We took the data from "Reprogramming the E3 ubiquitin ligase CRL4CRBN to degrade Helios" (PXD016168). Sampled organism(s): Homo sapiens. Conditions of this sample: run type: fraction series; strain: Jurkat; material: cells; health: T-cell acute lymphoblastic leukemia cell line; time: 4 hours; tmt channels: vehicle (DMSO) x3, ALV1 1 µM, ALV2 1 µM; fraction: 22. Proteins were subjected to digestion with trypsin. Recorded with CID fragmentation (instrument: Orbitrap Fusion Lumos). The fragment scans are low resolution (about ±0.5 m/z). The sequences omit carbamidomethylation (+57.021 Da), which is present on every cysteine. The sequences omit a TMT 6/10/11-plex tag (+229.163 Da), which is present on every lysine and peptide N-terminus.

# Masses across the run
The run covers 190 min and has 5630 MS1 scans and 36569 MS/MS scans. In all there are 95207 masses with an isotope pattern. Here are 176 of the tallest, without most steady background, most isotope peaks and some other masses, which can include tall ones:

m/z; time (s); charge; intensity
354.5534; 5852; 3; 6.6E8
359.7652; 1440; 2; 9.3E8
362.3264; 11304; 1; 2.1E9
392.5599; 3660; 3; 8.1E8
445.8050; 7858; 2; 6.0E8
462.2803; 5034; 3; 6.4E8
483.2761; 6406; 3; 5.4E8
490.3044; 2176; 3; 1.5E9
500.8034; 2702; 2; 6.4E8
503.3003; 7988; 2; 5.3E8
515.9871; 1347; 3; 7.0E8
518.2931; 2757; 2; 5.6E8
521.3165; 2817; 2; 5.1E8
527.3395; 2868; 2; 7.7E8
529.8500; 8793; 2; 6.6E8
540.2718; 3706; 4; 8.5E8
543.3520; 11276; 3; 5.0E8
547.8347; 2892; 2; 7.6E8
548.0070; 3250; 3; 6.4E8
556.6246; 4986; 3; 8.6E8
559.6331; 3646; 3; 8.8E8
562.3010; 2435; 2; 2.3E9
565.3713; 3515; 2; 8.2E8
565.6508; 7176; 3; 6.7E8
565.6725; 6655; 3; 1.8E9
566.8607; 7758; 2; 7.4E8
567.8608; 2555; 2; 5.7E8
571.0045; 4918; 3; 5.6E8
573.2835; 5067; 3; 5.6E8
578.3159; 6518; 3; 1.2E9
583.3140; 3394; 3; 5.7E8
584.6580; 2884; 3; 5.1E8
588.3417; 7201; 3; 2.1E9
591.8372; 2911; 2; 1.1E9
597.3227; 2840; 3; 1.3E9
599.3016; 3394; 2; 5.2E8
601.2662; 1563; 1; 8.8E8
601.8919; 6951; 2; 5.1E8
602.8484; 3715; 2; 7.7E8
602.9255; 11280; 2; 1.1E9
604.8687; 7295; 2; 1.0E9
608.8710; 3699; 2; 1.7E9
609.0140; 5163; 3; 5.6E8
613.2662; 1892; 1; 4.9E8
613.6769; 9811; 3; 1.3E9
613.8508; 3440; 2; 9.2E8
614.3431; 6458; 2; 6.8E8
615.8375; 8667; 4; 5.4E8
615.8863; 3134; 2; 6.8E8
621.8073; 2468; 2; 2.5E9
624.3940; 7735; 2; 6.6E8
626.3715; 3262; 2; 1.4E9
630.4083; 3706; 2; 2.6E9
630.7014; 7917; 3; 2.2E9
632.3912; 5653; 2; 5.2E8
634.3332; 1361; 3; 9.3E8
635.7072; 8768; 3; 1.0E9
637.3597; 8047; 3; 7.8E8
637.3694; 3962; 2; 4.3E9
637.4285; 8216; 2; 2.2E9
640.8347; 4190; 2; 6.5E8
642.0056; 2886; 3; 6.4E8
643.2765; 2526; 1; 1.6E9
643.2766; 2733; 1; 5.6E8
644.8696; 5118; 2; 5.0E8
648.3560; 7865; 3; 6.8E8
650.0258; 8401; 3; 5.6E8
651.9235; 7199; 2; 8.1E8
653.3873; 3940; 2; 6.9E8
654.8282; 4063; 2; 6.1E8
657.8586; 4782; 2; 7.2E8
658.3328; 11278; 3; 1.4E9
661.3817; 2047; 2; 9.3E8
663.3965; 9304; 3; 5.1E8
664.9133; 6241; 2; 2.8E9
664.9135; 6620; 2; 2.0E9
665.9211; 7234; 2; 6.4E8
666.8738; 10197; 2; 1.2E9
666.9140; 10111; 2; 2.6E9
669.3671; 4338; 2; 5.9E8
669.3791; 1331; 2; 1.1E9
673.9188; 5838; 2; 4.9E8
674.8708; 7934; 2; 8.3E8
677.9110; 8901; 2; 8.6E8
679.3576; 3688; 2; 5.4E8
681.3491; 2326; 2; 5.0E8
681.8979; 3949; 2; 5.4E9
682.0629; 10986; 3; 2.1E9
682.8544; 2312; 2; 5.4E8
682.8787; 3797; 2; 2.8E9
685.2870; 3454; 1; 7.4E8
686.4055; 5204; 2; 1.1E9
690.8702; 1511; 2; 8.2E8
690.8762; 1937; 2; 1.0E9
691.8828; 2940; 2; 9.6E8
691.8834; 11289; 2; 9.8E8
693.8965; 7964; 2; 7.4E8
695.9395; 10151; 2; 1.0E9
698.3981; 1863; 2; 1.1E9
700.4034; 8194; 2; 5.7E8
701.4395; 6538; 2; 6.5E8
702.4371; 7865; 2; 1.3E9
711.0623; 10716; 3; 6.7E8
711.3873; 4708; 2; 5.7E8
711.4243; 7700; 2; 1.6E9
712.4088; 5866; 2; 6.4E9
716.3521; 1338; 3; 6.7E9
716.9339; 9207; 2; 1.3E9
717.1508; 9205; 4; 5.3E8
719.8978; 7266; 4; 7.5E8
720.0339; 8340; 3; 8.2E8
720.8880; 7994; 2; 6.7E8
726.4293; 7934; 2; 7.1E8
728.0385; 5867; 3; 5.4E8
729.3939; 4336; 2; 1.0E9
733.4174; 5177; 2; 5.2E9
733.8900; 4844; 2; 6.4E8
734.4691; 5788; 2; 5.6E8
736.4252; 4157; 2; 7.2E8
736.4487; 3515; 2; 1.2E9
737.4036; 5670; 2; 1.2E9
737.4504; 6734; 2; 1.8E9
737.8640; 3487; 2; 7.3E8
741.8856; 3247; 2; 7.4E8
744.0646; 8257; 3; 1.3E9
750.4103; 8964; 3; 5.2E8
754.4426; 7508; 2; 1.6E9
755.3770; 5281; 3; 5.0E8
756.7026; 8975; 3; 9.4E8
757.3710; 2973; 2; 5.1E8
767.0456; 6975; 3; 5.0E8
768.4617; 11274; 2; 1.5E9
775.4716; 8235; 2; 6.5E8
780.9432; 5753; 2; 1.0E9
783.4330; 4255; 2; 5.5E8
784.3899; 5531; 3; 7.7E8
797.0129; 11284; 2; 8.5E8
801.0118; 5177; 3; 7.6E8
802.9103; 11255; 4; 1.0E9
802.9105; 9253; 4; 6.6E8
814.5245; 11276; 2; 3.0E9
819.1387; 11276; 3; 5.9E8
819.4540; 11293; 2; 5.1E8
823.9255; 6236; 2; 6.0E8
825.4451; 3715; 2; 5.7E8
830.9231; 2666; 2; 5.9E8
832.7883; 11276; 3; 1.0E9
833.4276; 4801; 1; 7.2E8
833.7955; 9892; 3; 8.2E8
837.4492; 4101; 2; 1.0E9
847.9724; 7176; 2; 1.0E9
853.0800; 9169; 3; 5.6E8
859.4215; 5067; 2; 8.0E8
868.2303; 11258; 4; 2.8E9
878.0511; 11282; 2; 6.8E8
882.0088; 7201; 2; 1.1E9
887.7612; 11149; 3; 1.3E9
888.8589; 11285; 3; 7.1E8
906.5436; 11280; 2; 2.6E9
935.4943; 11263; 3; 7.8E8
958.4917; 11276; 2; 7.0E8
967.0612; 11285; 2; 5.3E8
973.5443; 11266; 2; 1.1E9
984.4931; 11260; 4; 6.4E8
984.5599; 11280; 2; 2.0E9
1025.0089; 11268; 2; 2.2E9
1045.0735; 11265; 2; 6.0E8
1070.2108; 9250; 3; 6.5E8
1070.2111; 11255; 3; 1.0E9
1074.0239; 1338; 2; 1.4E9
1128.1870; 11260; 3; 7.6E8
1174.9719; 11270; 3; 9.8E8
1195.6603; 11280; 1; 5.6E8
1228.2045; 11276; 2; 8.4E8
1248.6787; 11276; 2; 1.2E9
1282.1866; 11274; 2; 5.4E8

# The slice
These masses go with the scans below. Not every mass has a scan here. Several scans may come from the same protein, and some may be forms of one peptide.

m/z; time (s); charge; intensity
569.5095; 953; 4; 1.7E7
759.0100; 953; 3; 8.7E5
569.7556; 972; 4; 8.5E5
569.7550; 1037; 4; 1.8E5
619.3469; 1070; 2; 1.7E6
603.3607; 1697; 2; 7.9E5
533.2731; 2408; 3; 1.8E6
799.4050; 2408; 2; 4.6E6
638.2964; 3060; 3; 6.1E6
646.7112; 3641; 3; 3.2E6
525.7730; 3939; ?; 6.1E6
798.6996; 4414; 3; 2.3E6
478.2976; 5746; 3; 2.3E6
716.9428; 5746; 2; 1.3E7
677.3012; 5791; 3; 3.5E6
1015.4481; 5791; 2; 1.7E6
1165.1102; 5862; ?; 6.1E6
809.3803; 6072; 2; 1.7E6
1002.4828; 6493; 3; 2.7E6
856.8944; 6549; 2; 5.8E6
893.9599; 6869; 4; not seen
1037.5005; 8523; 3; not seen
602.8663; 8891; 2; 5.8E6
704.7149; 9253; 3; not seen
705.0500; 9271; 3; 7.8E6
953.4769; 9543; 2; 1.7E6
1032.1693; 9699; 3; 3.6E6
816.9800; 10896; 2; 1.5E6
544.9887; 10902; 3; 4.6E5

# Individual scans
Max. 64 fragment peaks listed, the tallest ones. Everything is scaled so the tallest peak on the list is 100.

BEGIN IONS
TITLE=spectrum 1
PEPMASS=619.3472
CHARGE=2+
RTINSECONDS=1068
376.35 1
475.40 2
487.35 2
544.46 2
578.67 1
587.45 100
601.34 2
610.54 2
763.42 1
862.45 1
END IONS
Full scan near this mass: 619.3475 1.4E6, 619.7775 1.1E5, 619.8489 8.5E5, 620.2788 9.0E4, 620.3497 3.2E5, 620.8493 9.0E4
Candidate: ADAM[+15.9949]VEK (prob. 0.20); alternatively MEGESVK (prob. 0.20); alternatively something unlisted (prob. 0.60)
Another sequence also explains some of the peaks.
Source protein: AF4/FMR2 family member 3 (AFF3, P51826), if the peptide is right
Peak annotations (best match): 587.45 is y3-NH3; 376.35 is y1; 862.45 is b6

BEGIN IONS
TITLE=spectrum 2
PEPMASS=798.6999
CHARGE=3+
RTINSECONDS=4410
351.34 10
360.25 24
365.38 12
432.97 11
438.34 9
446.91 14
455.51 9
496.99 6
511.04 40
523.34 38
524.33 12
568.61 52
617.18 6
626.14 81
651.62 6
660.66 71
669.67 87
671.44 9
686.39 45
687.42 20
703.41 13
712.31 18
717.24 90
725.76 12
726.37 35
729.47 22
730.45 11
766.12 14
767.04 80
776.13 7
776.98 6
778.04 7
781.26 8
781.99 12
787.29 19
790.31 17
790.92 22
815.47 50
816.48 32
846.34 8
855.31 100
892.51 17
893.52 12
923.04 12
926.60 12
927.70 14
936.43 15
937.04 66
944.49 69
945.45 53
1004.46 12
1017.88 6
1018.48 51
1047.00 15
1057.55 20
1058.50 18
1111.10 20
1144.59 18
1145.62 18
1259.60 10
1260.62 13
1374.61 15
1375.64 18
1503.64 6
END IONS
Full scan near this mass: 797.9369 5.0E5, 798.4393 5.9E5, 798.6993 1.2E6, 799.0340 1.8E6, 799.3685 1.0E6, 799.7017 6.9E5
Candidate: AHSGFYQDDSLEEYYGQR (prob. 0.99)
Source protein: Immunoglobulin-like domain-containing receptor 2 (ILDR2, Q71H61)
Peak annotations: 855.31 is b13^2; 669.67 is b10^2; 626.14 is b9^2; 944.49 is y7; 945.45 is y7 isotope; 568.61 is b8^2; 815.47 is y6; 686.39 is y5; 511.04 is b7^2; 523.34 is y4; 816.48 is y6 isotope; 360.25 is y3; 729.47 is b5; 1057.55 is y8; 687.42 is y5 isotope; 1144.59 is y9; 790.31 is b12^2; 892.51 is b6; 1374.61 is y11; 936.43 is b14^2; 927.70 is b14-H2O^2; 446.91 is b6^2; 926.60 is y15-H2O^2 or y7-H2O; 524.33 is y4 isotope; 725.76 is b11^2; 365.38 is b5^2; 893.52 is b6 isotope; 730.45 is b5 isotope; 1259.60 is y10; 438.34 is b2; 1017.88 is b15^2

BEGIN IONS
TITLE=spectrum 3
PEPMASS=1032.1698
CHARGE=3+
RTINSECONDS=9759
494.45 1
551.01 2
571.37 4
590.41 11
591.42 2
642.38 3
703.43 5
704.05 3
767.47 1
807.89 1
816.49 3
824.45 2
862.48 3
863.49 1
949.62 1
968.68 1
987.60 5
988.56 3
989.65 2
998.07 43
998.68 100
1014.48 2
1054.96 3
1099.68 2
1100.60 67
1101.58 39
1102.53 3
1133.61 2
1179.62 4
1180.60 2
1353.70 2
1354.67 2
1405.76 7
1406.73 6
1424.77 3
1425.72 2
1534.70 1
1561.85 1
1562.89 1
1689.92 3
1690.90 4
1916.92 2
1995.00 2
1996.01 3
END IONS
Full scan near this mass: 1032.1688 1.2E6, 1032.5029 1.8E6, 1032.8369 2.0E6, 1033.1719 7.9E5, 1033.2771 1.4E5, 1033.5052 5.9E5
Candidate: GGMDYAYIPPPGLQPEPGYGYAPNQGR (prob. 0.90)
Source protein: Lipoma-preferred partner (LPP, Q93052)
Peak annotations: 1100.60 is b8; 998.07 is y19^2; 1101.58 is b8 isotope; 590.41 is b4 or y11^2; 1405.76 is y13; 1406.73 is y13 isotope; 987.60 is b7; 703.43 is y13^2; 571.37 is y5; 1996.01 is b17-NH3; 862.48 is y8; 988.56 is b7 isotope; 1689.92 is b14; 642.38 is y6; 824.45 is b6; 1995.00 is y19; 1561.85 is b13; 863.49 is y8 isotope; 1562.89 is b13 isotope

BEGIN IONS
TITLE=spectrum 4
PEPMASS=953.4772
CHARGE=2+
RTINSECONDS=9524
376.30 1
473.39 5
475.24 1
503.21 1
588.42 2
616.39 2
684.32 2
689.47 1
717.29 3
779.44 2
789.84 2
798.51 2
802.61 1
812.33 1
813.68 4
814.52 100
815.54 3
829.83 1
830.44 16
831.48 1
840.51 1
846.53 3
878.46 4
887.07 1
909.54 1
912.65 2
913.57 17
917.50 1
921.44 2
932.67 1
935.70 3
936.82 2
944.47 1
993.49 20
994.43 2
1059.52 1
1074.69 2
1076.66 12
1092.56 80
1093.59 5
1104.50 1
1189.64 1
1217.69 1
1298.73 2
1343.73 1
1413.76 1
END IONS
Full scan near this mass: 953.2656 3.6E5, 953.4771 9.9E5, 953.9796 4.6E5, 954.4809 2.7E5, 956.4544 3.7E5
Candidate: no reliable match

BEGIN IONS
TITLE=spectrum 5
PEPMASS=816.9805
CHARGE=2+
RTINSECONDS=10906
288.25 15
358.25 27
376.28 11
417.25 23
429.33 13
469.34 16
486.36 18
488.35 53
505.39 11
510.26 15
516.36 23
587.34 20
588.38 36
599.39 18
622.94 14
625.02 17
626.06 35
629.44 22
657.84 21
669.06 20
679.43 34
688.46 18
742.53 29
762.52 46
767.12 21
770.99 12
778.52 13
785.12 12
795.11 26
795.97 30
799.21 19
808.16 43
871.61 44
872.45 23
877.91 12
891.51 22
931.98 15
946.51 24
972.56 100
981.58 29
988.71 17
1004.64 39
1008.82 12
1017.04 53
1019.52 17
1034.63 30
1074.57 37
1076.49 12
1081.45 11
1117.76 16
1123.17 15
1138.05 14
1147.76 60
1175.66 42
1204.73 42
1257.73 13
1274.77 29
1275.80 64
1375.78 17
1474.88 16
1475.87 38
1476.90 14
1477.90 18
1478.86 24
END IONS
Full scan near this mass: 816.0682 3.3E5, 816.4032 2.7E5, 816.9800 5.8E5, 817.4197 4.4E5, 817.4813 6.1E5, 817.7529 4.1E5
Candidate: QASIIEYLPTLR (prob. 0.99)
Source protein: ATPase family AAA domain-containing protein 5 (ATAD5, Q96QE3)
Peak annotations: 1275.80 is y11; 1147.76 is b8; 488.35 is a3; 762.52 is y6; 871.61 is b6; 808.16 is parent-H2O^2; 1204.73 is y10; 1004.64 is y8; 1034.63 is b7; 742.53 is b5; 358.25 is b1; 872.45 is b6 isotope; 516.36 is b3; 629.44 is b4; 891.51 is y7; 599.39 is y5; 486.36 is y4; 1117.76 is y9; 469.34 is y4-NH3; 288.25 is y2; 1257.73 is y11-H2O; 429.33 is b2

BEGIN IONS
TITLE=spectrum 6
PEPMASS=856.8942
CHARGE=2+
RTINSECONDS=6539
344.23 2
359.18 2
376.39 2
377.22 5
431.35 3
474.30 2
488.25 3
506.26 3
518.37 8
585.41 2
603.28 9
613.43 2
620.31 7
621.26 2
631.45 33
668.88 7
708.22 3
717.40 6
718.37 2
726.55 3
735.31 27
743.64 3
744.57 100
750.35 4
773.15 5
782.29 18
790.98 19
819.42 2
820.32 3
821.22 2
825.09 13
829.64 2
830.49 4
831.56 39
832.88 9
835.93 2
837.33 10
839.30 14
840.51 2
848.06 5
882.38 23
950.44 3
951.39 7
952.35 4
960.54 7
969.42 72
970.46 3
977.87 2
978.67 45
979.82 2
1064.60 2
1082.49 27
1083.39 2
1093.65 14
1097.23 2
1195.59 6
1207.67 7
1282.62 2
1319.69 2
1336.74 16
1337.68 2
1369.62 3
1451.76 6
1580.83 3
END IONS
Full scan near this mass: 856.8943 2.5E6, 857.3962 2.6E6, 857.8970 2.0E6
Candidate: NSSLLSFDNEDEN (prob. 0.99)
Source protein: Uncharacterized protein KIAA1143 (KIAA1143, Q96AT1)
Peak annotations: 744.57 is b5; 969.42 is y8; 978.67 is b7; 831.56 is b6; 631.45 is b4; 735.31 is y6; 1082.49 is y9; 882.38 is y7; 1336.74 is b10; 1093.65 is b8; 603.28 is y5-NH3; 518.37 is b3; 1207.67 is b9; 620.31 is y5; 960.54 is b7-H2O; 951.39 is y8-H2O; 1195.59 is y10; 717.40 is y6-H2O; 1451.76 is b11; 848.06 is parent-H2O^2; 377.22 is y3; 1580.83 is b12; 488.25 is y4-H2O; 506.26 is y4; 970.46 is y8 isotope; 431.35 is b2; 1369.62 is y12; 726.55 is b5-H2O; 1319.69 is b10-NH3; 1064.60 is y9-H2O; 1083.39 is y9 isotope; 344.23 is b1; 1282.62 is y11; 1337.68 is b10 isotope; 621.26 is y5 isotope; 359.18 is y3-H2O; 613.43 is b4-H2O; 979.82 is b7 isotope

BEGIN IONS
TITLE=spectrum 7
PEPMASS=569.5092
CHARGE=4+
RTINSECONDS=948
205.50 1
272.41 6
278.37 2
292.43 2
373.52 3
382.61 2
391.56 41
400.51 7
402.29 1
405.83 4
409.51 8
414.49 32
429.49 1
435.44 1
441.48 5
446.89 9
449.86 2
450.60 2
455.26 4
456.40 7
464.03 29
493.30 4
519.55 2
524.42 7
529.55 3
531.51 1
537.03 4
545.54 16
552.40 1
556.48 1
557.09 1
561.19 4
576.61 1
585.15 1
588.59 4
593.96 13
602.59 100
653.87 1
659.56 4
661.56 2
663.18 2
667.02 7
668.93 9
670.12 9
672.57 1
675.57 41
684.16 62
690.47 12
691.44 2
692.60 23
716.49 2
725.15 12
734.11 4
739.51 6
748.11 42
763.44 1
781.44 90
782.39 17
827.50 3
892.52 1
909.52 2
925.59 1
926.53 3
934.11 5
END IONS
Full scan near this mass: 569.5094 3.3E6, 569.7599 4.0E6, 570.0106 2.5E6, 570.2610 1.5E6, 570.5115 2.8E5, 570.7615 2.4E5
Candidate: DGSSNHVYNYQPCDHPR (prob. 0.99)
Source protein: Histone-lysine N-methyltransferase EZH2 (EZH2, Q15910)
Peak annotations: 602.59 is b9^2; 781.44 is y6; 684.16 is b10^2; 748.11 is b11^2; 675.57 is y10^2; 391.56 is y6^2; 414.49 is b6^2; 464.03 is b7^2; 782.39 is y6 isotope; 545.54 is b8^2; 725.15 is y11^2; 690.47 is b5; 668.93 is b15^3; 409.51 is y3; 524.42 is y4; 272.41 is y2; 934.11 is b14^2; 827.50 is b6; 926.53 is b7; 691.44 is b5 isotope

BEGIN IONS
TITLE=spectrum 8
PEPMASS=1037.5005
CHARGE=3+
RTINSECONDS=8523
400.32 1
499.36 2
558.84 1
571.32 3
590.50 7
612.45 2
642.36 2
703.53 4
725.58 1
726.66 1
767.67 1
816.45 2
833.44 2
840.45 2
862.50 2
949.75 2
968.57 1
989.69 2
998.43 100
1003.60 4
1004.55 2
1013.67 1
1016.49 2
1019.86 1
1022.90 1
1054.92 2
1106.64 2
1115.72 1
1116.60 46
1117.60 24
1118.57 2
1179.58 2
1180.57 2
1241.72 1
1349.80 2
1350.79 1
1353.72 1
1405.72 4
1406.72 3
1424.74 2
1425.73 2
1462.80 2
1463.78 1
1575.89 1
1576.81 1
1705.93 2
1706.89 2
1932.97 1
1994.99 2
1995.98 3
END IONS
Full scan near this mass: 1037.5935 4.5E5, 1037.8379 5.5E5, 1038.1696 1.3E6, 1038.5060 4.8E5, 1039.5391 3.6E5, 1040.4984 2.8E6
Compared with scan 3, this peptide measures about 15.99 Da heavier. The peaks in common include that scan's y5, y8, y13, y13^2, y19 and y19^2. Moved by the same mass: that scan's b6 to 840.45, b7 to 1003.60, b8 to 1116.60, b14 to 1705.93.
Candidate: GGM[+15.9949]DYAYIPPPGLQPEPGYGYAPNQGR (prob. 0.90)
Source protein: Lipoma-preferred partner (LPP, Q93052)
Peak annotations: 998.43 is y19^2; 1116.60 is b8; 1117.60 is b8 isotope; 590.50 is y11^2; 703.53 is y13^2; 1003.60 is b7; 1405.72 is y13; 1406.72 is y13 isotope; 571.32 is y5; 840.45 is b6; 1054.92 is y20^2; 1179.58 is y11; 1706.89 is b14 isotope; 1004.55 is b7 isotope; 862.50 is y8; 1705.93 is b14; 1994.99 is y19; 1180.57 is y11 isotope

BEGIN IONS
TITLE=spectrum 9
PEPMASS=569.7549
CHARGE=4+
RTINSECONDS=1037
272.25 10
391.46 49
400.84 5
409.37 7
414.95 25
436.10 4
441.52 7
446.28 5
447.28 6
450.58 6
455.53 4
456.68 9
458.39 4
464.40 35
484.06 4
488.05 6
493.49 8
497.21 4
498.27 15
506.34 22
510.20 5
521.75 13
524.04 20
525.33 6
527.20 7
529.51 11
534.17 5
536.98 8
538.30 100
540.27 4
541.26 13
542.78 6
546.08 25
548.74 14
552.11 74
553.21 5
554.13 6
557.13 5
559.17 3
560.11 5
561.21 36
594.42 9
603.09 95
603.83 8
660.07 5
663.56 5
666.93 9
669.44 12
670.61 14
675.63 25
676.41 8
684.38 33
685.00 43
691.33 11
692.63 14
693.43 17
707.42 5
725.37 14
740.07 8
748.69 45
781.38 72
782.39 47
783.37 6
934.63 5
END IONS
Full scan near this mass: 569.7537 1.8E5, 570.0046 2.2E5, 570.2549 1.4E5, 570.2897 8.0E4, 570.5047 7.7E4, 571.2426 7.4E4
Compared with scan 7, the neutral mass is about 0.98 Da heavier. Recurring here: scan 7's b6^2, b7^2, y2, y3 and y6.
Candidate: DGSSN[+0.9840]HVYNYQPCDHPR (prob. 0.80); alternatively something unlisted (prob. 0.20)
Source protein: Histone-lysine N-methyltransferase EZH2 (EZH2, Q15910), if the peptide is right
Peak annotations: 603.09 is b9^2; 781.38 is y6; 782.39 is y6 isotope; 748.69 is b11^2; 464.40 is b7^2; 684.38 is y5 or b10^2; 414.95 is b6^2; 675.63 is y10^2 or b10-H2O^2; 546.08 is b8^2; 506.34 is y4-H2O; 691.33 is b5; 529.51 is y12^3; 272.25 is y2; 536.98 is y8^2 or b8-H2O^2; 409.37 is y3; 934.63 is b14^2

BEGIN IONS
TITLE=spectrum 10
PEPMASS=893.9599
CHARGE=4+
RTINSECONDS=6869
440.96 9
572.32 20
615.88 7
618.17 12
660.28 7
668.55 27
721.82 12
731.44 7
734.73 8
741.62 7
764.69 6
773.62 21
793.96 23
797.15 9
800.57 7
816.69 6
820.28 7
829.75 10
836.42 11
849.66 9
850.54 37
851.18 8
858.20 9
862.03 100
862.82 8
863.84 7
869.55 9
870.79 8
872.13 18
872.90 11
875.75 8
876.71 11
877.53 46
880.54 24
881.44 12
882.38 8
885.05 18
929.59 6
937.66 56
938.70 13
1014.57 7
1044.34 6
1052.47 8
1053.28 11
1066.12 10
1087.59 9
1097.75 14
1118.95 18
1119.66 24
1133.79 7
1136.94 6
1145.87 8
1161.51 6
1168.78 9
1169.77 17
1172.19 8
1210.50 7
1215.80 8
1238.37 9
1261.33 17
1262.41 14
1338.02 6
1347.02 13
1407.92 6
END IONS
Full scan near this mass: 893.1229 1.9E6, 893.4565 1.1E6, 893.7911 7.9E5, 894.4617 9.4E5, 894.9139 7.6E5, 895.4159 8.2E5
Candidate: KGDGVLDSPDSGLPPSPSPSHWGLAAGGGGGER (prob. 0.90)
Source protein: Refilin-B (RFLNB, Q8N5W9)
Peak annotations: 937.66 is y20^2; 850.54 is b13^2; 793.96 is b12^2; 572.32 is b7^2 or y7-NH3; 721.82 is b10^2; 829.75 is b21^3; 1066.12 is y23^2; 1087.59 is y12; 797.15 is y17^2; 1215.80 is y26^2; 1172.19 is y25^2; 660.28 is y8; 615.88 is b8^2; 816.69 is b4; 1407.92 is y30^2

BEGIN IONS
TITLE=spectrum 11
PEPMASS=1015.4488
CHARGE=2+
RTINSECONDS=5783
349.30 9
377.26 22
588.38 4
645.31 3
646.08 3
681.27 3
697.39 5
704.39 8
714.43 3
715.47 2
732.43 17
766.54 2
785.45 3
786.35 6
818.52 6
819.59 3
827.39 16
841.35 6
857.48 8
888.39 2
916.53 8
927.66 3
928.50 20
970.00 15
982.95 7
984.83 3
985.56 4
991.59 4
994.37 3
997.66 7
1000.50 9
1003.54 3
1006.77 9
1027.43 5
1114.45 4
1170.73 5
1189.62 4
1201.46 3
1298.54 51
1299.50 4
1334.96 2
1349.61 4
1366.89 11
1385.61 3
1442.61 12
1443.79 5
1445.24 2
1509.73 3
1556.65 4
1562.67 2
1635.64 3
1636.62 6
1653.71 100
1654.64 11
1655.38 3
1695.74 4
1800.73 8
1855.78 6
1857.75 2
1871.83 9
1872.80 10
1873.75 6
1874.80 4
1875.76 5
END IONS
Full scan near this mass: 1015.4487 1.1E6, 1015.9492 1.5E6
Candidate: FPNGSPSSWCCSVCR (prob. 0.99)
Source protein: Ubiquitin carboxyl-terminal hydrolase 3 (USP3, Q9Y6I4)
Peak annotations: 1653.71 is y14; 1298.54 is y10; 377.26 is b1; 732.43 is b5; 827.39 is y14^2; 1442.61 is y12; 1654.64 is y14 isotope; 1006.77 is parent-H2O^2; 349.30 is a1; 704.39 is a5; 916.53 is b7; 1636.62 is y14-NH3; 1855.78 is b14; 841.35 is y6; 1027.43 is y7; 1443.79 is y12 isotope; 1695.74 is b13; 1189.62 is b9; 1114.45 is y8; 1299.50 is y10 isotope; 1349.61 is b10; 985.56 is b8-H2O; 1556.65 is y13; 588.38 is b3; 1385.61 is y11; 1201.46 is y9; 1635.64 is y14-H2O; 645.31 is b4; 714.43 is b5-H2O; 1003.54 is b8; 1509.73 is b11; 681.27 is y5

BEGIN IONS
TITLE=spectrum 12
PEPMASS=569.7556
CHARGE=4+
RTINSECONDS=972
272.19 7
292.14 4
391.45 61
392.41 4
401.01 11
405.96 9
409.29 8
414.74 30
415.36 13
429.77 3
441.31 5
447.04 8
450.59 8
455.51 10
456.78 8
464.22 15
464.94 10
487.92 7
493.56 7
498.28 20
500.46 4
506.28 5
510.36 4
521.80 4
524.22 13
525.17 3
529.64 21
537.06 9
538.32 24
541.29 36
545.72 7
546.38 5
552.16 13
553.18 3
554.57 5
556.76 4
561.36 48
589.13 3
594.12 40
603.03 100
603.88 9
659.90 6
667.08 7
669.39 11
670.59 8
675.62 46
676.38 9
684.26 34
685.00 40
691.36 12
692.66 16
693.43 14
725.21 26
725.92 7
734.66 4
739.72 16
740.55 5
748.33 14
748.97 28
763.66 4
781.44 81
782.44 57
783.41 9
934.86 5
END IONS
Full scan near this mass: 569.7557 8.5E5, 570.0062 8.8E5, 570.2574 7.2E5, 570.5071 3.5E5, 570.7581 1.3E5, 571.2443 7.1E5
Compared with scan 7, this peptide measures about 0.99 Da heavier. The peaks in common include that scan's b9^2, b11^2, y2, y3, y4, y6, y10^2 and y11^2.
Candidate: DGSSN[+0.9840]HVYNYQPCDHPR (prob. 0.90)
Source protein: Histone-lysine N-methyltransferase EZH2 (EZH2, Q15910)
Peak annotations: 603.03 is b9^2; 781.44 is y6; 675.62 is y10^2; 594.12 is y9^2; 684.26 is y5; 414.74 is b6^2; 725.21 is y11^2; 529.64 is y12^3; 464.22 is b7^2; 748.33 is b11^2; 524.22 is y4; 691.36 is b5; 537.06 is y8^2 or b8-H2O^2; 409.29 is y3; 545.72 is b8^2; 272.19 is y2; 506.28 is y4-H2O; 525.17 is y4 isotope

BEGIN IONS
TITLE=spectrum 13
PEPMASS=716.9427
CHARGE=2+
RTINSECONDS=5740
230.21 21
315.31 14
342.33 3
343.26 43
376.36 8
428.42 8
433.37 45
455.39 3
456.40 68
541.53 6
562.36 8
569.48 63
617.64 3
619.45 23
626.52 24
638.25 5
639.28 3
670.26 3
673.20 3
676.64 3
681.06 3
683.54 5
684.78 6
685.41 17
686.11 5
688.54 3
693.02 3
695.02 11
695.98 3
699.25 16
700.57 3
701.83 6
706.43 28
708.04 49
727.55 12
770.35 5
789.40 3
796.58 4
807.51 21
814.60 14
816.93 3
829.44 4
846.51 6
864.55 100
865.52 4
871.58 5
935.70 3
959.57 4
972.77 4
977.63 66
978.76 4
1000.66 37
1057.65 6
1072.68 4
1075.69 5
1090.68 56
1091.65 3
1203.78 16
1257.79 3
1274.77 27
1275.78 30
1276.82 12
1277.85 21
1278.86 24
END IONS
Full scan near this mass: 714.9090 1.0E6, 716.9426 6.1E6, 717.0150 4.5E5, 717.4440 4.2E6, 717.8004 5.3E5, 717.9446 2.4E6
Candidate: LLLGTSGEGK (prob. 0.99)
Source protein: Malignant fibrous histiocytoma-amplified sequence 1 (MFHAS1, Q9Y4C4)
Peak annotations: 864.55 is y7; 456.40 is b2; 977.63 is y8; 569.48 is b3; 1090.68 is y9; 708.04 is parent-H2O^2; 433.37 is y2; 343.26 is b1; 1000.66 is b8; 706.43 is y5; 626.52 is b4; 619.45 is y4; 807.51 is y6; 315.31 is a1; 814.60 is b6; 727.55 is b5; 376.36 is y1; 562.36 is y3; 428.42 is a2; 846.51 is y7-H2O; 1057.65 is b9; 541.53 is a3; 871.58 is b7; 796.58 is b6-H2O; 865.52 is y7 isotope; 959.57 is y8-H2O; 978.76 is y8 isotope; 1072.68 is y9-H2O; 1091.65 is y9 isotope; 789.40 is y6-H2O; 688.54 is y5-H2O

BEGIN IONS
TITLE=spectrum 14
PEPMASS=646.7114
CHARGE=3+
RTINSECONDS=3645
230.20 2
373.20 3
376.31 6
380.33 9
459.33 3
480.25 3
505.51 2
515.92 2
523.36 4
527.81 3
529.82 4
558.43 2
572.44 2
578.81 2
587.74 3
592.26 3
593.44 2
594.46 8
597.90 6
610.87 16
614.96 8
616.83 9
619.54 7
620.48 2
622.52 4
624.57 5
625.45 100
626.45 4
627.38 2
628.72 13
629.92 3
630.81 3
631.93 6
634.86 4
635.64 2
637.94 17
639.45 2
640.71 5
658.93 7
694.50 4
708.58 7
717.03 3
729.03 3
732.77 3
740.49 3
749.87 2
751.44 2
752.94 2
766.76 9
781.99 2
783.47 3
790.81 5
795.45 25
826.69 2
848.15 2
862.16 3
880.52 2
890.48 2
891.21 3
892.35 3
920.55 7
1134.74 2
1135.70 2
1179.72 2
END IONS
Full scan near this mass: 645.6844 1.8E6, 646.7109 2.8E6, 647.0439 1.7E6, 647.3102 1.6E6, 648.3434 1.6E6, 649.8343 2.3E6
Candidate: KGDLSVEEVM[+15.9949]K (prob. 0.99)
Source protein: Uncharacterized protein KIAA1143 (KIAA1143, Q96AT1)
Peak annotations: 380.33 is b3^2; 594.46 is b7^2; 708.58 is b9^2; 658.93 is b8^2; 622.52 is y3; 523.36 is y2; 751.44 is y4; 781.99 is b10^2; 880.52 is y5; 1179.72 is y8

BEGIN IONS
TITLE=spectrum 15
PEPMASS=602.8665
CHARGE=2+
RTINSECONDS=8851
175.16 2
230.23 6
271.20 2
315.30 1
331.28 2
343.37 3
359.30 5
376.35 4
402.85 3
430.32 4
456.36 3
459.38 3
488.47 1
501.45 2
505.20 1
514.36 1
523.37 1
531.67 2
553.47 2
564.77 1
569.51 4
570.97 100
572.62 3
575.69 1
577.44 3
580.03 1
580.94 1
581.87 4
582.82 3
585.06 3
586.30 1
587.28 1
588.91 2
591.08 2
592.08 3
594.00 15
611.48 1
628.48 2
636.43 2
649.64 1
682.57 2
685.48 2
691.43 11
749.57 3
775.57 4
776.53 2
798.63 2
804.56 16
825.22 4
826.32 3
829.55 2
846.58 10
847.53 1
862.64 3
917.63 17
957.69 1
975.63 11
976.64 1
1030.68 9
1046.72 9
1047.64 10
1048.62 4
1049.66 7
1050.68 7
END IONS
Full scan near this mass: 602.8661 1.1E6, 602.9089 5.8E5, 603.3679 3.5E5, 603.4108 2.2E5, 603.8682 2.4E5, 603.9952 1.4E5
Candidate: EAFNLLLR (prob. 0.99)
Source protein: Dehydrogenase/reductase SDR family member 13 (DHRS13, Q6UX07)
Peak annotations: 917.63 is b6; 804.56 is b5; 594.00 is parent-H2O^2; 691.43 is b4; 846.58 is y7; 1030.68 is b7; 359.30 is b1; 430.32 is b2; 775.57 is y6; 577.44 is b3; 628.48 is y5; 331.28 is a1; 271.20 is y2-NH3; 175.16 is y1; 847.53 is y7 isotope

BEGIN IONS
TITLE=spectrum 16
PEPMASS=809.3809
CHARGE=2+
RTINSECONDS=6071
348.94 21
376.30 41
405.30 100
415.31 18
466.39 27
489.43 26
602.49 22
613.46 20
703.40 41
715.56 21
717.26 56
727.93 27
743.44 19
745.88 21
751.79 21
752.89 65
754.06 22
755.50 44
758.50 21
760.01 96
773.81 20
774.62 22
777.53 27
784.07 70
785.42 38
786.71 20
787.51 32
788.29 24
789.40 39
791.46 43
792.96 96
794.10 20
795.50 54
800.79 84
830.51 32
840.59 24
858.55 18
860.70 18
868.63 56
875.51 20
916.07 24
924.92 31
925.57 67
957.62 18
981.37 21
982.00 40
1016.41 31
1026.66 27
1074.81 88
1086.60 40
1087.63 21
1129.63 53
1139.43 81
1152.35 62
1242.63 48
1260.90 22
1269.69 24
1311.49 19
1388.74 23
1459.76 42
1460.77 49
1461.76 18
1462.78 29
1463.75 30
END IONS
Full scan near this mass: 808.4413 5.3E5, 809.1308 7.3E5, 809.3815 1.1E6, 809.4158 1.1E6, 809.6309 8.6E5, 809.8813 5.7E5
Candidate: no peptide assigned

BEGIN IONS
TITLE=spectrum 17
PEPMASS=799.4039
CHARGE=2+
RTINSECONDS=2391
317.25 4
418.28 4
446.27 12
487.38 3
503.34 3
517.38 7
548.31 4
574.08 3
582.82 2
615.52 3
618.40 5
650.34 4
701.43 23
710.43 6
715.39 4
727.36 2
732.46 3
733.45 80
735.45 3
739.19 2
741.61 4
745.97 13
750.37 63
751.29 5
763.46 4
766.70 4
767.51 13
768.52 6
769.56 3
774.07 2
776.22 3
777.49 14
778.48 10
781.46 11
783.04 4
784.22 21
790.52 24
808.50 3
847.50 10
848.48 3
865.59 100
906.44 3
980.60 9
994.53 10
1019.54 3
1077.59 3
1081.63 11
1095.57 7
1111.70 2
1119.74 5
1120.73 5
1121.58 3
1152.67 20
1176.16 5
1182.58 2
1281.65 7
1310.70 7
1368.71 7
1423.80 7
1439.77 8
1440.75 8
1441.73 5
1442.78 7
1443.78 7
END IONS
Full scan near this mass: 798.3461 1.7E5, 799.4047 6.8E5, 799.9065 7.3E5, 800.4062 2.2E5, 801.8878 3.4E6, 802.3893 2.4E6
Candidate: SEATDGGFTSQIR (prob. 0.99)
Source protein: ATPase family AAA domain-containing protein 5 (ATAD5, Q96QE3)
Peak annotations: 865.59 is y8; 733.45 is b5; 1152.67 is y11; 446.27 is b2; 1081.63 is y10; 847.50 is b7; 994.53 is b8; 980.60 is y9; 1310.70 is b11; 1423.80 is b12; 1281.65 is y12; 517.38 is b3; 1095.57 is b9; 618.40 is b4; 317.25 is b1; 418.28 is a2; 715.39 is b5-H2O; 808.50 is y7; 503.34 is y4; 1077.59 is b9-H2O; 1182.58 is b10

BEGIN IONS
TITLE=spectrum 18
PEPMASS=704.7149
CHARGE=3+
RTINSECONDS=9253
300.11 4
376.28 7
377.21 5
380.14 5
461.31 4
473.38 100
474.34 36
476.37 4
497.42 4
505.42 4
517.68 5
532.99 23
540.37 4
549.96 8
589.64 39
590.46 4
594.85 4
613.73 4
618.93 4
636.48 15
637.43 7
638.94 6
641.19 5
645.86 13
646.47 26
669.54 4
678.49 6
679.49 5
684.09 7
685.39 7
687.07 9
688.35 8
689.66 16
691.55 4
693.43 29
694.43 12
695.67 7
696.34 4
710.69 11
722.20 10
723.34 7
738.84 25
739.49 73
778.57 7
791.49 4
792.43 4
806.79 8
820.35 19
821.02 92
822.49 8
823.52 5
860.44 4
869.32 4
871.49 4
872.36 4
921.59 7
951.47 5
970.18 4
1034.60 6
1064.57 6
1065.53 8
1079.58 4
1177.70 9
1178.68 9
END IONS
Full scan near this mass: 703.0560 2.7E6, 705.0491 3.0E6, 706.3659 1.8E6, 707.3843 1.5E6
Candidate: M[+15.9949]ATELSDAILEGYPK (prob. 0.99)
Source protein: Homologous-pairing protein 2 homolog (PSMC3IP, Q9P2W1)
Peak annotations: 473.38 is y2; 589.64 is b9^2; 474.34 is y2 isotope; 693.43 is y4; 738.84 is b12^2; 532.99 is b8^2; 820.35 is b13^2; 636.48 is y3; 645.86 is b10^2; 694.43 is y4 isotope; 710.69 is b11^2; 1177.70 is b9; 822.49 is y5; 637.43 is y3 isotope; 376.28 is y1; 678.49 is b4; 1064.57 is b8; 823.52 is y5 isotope; 497.42 is b7^2; 791.49 is b5

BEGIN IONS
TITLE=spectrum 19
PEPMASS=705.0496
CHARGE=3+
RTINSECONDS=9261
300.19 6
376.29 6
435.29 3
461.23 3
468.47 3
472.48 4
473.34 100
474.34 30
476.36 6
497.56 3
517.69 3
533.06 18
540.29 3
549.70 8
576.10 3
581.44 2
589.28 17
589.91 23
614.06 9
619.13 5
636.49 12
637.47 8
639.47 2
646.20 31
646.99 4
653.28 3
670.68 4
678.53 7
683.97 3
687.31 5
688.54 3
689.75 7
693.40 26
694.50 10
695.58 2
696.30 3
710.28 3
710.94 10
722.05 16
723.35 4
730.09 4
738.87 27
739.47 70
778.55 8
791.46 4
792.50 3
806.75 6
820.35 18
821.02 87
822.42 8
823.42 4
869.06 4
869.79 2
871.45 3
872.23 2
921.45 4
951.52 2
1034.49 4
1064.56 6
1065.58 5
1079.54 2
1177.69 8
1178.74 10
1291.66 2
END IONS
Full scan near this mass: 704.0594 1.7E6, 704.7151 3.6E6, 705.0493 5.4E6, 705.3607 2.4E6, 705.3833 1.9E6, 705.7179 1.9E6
Candidate: M[+15.9949]ATELSDAILEGYPK via the M+1 peak (prob. 0.99)
Source protein: Homologous-pairing protein 2 homolog (PSMC3IP, Q9P2W1)
Peak annotations: 473.34 is y2; 646.20 is b10^2; 474.34 is y2 isotope; 738.87 is b12^2; 693.40 is y4; 533.06 is b8^2; 820.35 is b13^2; 589.28 is b9^2; 636.49 is y3; 694.50 is y4 isotope; 822.42 is y5; 1177.69 is b9; 678.53 is b4; 376.29 is y1; 1064.56 is b8; 823.42 is y5 isotope; 791.46 is b5; 497.56 is b7^2; 792.50 is b5 isotope

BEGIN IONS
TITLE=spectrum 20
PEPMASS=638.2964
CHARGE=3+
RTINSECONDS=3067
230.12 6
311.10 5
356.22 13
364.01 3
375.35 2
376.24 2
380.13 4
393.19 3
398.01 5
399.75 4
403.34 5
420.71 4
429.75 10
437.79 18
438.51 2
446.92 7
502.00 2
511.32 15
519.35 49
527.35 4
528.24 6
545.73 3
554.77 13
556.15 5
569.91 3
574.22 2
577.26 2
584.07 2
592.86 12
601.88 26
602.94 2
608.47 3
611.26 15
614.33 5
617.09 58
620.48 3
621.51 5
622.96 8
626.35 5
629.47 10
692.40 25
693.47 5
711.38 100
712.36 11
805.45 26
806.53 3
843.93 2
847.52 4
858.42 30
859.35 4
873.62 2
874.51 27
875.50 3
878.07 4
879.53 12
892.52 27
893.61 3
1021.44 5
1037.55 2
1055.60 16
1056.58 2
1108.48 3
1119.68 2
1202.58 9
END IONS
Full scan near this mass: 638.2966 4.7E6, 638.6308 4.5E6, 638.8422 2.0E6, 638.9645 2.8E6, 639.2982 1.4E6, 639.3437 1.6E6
Candidate: YPSDISYM[+15.9949]PSYHAH (prob. 0.99)
Source protein: Friend leukemia integration 1 transcription factor (FLI1, Q01543)
Peak annotations: 711.38 is y6; 519.35 is b7-H2O^2; 858.42 is y7; 892.52 is b6; 874.51 is b6-H2O; 601.88 is b8^2; 805.45 is b5; 692.40 is b4; 1055.60 is b7; 511.32 is y8^2; 611.26 is y10^2; 554.77 is y9^2; 356.22 is y6^2; 879.53 is b13^2; 592.86 is b8-H2O^2; 429.75 is y7^2; 1202.58 is b8; 528.24 is b7^2; 1021.44 is y8; 693.47 is b4 isotope; 614.33 is y5; 420.71 is y7-H2O^2; 859.35 is y7 isotope; 527.35 is y4; 806.53 is b5 isotope; 875.50 is b6-H2O isotope; 1108.48 is y9; 893.61 is b6 isotope; 393.19 is b1; 545.73 is y9-H2O^2; 1037.55 is b7-H2O; 1056.58 is b7 isotope

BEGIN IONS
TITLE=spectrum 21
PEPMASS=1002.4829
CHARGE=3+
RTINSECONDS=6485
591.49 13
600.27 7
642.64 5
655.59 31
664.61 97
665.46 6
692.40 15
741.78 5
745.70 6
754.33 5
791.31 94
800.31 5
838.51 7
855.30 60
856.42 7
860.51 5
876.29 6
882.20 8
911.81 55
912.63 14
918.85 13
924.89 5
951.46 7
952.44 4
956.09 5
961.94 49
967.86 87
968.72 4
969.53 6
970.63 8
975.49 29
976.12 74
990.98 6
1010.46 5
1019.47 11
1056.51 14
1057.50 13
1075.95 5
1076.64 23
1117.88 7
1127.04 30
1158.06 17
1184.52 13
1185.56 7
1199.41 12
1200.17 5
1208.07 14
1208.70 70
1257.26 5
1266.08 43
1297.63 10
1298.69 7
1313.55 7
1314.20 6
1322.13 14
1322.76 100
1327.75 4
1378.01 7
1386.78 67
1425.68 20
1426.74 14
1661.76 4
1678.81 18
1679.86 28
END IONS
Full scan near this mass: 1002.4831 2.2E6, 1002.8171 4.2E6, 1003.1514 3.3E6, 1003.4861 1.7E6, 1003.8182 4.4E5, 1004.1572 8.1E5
Candidate: FEGEPATHTQPGVQLQSNTYDLQES (prob. 0.99)
Source protein: Septin-6 (SEPTIN6, Q14141)
Peak annotations: 664.61 is b10^2; 791.31 is b13^2; 855.30 is y7 or b14^2; 911.81 is b15^2; 1266.08 is b21^2; 1127.04 is b19^2; 975.49 is b16^2; 1425.68 is y12; 1678.81 is y15; 692.40 is b4; 1322.13 is b22^2; 1056.51 is y9; 1208.07 is b20^2; 1426.74 is y12 isotope; 1184.52 is y10; 591.49 is y5 or b9-H2O^2; 1019.47 is b17^2; 1297.63 is y11; 1185.56 is y10 isotope; 600.27 is b9^2; 951.46 is y8-H2O; 1298.69 is y11 isotope; 969.53 is y8; 754.33 is y6; 860.51 is b6; 1661.76 is y15-NH3; 1327.75 is b10

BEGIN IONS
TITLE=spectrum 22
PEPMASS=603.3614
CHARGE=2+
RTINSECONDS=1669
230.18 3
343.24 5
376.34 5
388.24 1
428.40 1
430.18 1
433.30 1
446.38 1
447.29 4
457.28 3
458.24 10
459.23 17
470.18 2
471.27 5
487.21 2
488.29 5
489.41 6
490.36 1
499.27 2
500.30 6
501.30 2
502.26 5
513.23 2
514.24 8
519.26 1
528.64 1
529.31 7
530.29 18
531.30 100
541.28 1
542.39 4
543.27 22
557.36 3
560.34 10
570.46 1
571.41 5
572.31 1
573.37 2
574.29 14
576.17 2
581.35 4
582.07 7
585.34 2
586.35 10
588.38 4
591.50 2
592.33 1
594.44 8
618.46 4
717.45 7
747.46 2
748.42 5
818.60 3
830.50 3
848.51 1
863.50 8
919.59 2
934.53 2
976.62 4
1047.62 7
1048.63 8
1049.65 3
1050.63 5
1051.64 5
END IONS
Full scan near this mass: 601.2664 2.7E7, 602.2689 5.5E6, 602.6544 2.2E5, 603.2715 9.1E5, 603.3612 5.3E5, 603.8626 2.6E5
Candidate: GTAEELK (prob. 0.85); alternatively something unlisted (prob. 0.15)
Source protein: Histone-lysine N-methyltransferase EZH2 (EZH2, Q15910)
Peak annotations: 459.23 is b3; 560.34 is a4; 594.44 is parent-H2O^2; 717.45 is b5; 489.41 is y2; 376.34 is y1; 588.38 is b4; 618.46 is y3; 830.50 is b6; 818.60 is y5; 747.46 is y4; 490.36 is y2 isotope

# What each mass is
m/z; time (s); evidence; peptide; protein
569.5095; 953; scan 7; DGSSNHVYNYQPCDHPR; EZH2
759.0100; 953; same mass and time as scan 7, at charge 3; DGSSNHVYNYQPCDHPR; EZH2
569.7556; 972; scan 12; DGSSN[+0.9840]HVYNYQPCDHPR; EZH2
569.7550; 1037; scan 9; DGSSN[+0.9840]HVYNYQPCDHPR (uncertain); EZH2, if the peptide is right
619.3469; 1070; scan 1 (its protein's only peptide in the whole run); ADAM[+15.9949]VEK (only a guess); AFF3, if the peptide is right (rests on one peptide)
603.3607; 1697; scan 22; GTAEELK; EZH2
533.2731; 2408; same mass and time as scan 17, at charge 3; SEATDGGFTSQIR; ATAD5
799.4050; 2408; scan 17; SEATDGGFTSQIR; ATAD5
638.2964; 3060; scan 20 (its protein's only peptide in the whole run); YPSDISYM[+15.9949]PSYHAH; FLI1 (rests on one peptide)
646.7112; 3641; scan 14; KGDLSVEEVM[+15.9949]K; KIAA1143
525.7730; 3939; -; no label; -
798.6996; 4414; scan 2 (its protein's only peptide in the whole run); AHSGFYQDDSLEEYYGQR; ILDR2 (rests on one peptide)
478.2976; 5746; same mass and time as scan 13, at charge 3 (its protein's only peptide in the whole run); LLLGTSGEGK; MFHAS1 (rests on one peptide)
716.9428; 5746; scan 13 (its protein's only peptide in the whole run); LLLGTSGEGK; MFHAS1 (rests on one peptide)
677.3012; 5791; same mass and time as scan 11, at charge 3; FPNGSPSSWCCSVCR; USP3
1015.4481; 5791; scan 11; FPNGSPSSWCCSVCR; USP3
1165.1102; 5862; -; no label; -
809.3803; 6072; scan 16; no label; -
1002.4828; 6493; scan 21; FEGEPATHTQPGVQLQSNTYDLQES; SEPTIN6
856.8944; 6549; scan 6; NSSLLSFDNEDEN; KIAA1143
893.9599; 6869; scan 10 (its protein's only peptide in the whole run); KGDGVLDSPDSGLPPSPSPSHWGLAAGGGGGER; RFLNB (rests on one peptide)
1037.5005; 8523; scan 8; GGM[+15.9949]DYAYIPPPGLQPEPGYGYAPNQGR; LPP
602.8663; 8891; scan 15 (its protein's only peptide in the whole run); EAFNLLLR; DHRS13 (rests on one peptide)
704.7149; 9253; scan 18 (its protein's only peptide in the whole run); M[+15.9949]ATELSDAILEGYPK; PSMC3IP (rests on one peptide)
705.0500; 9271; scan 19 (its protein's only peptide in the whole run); M[+15.9949]ATELSDAILEGYPK via the M+1 peak; PSMC3IP (rests on one peptide)
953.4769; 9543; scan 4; no label; -
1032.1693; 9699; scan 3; GGMDYAYIPPPGLQPEPGYGYAPNQGR; LPP
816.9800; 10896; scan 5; QASIIEYLPTLR; ATAD5
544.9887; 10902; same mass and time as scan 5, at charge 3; QASIIEYLPTLR; ATAD5

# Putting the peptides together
- Scans 5 and 17: 2 peptides of ATPase family AAA domain-containing protein 5 (ATAD5, Q96QE3). These scans cover residues 679-691 and 1791-1802 of its 1844 residues.
- Scans 6 and 14: 2 peptides of Uncharacterized protein KIAA1143 (KIAA1143, Q96AT1). These scans cover residues 64-74 and 141-153 of its 154 residues.
- Scans 7, 12 and 22: 2 peptides of Histone-lysine N-methyltransferase EZH2 (EZH2, Q15910). These scans cover residues 235-241 and 511-527 of its 746 residues. Scan 9 may belong here too.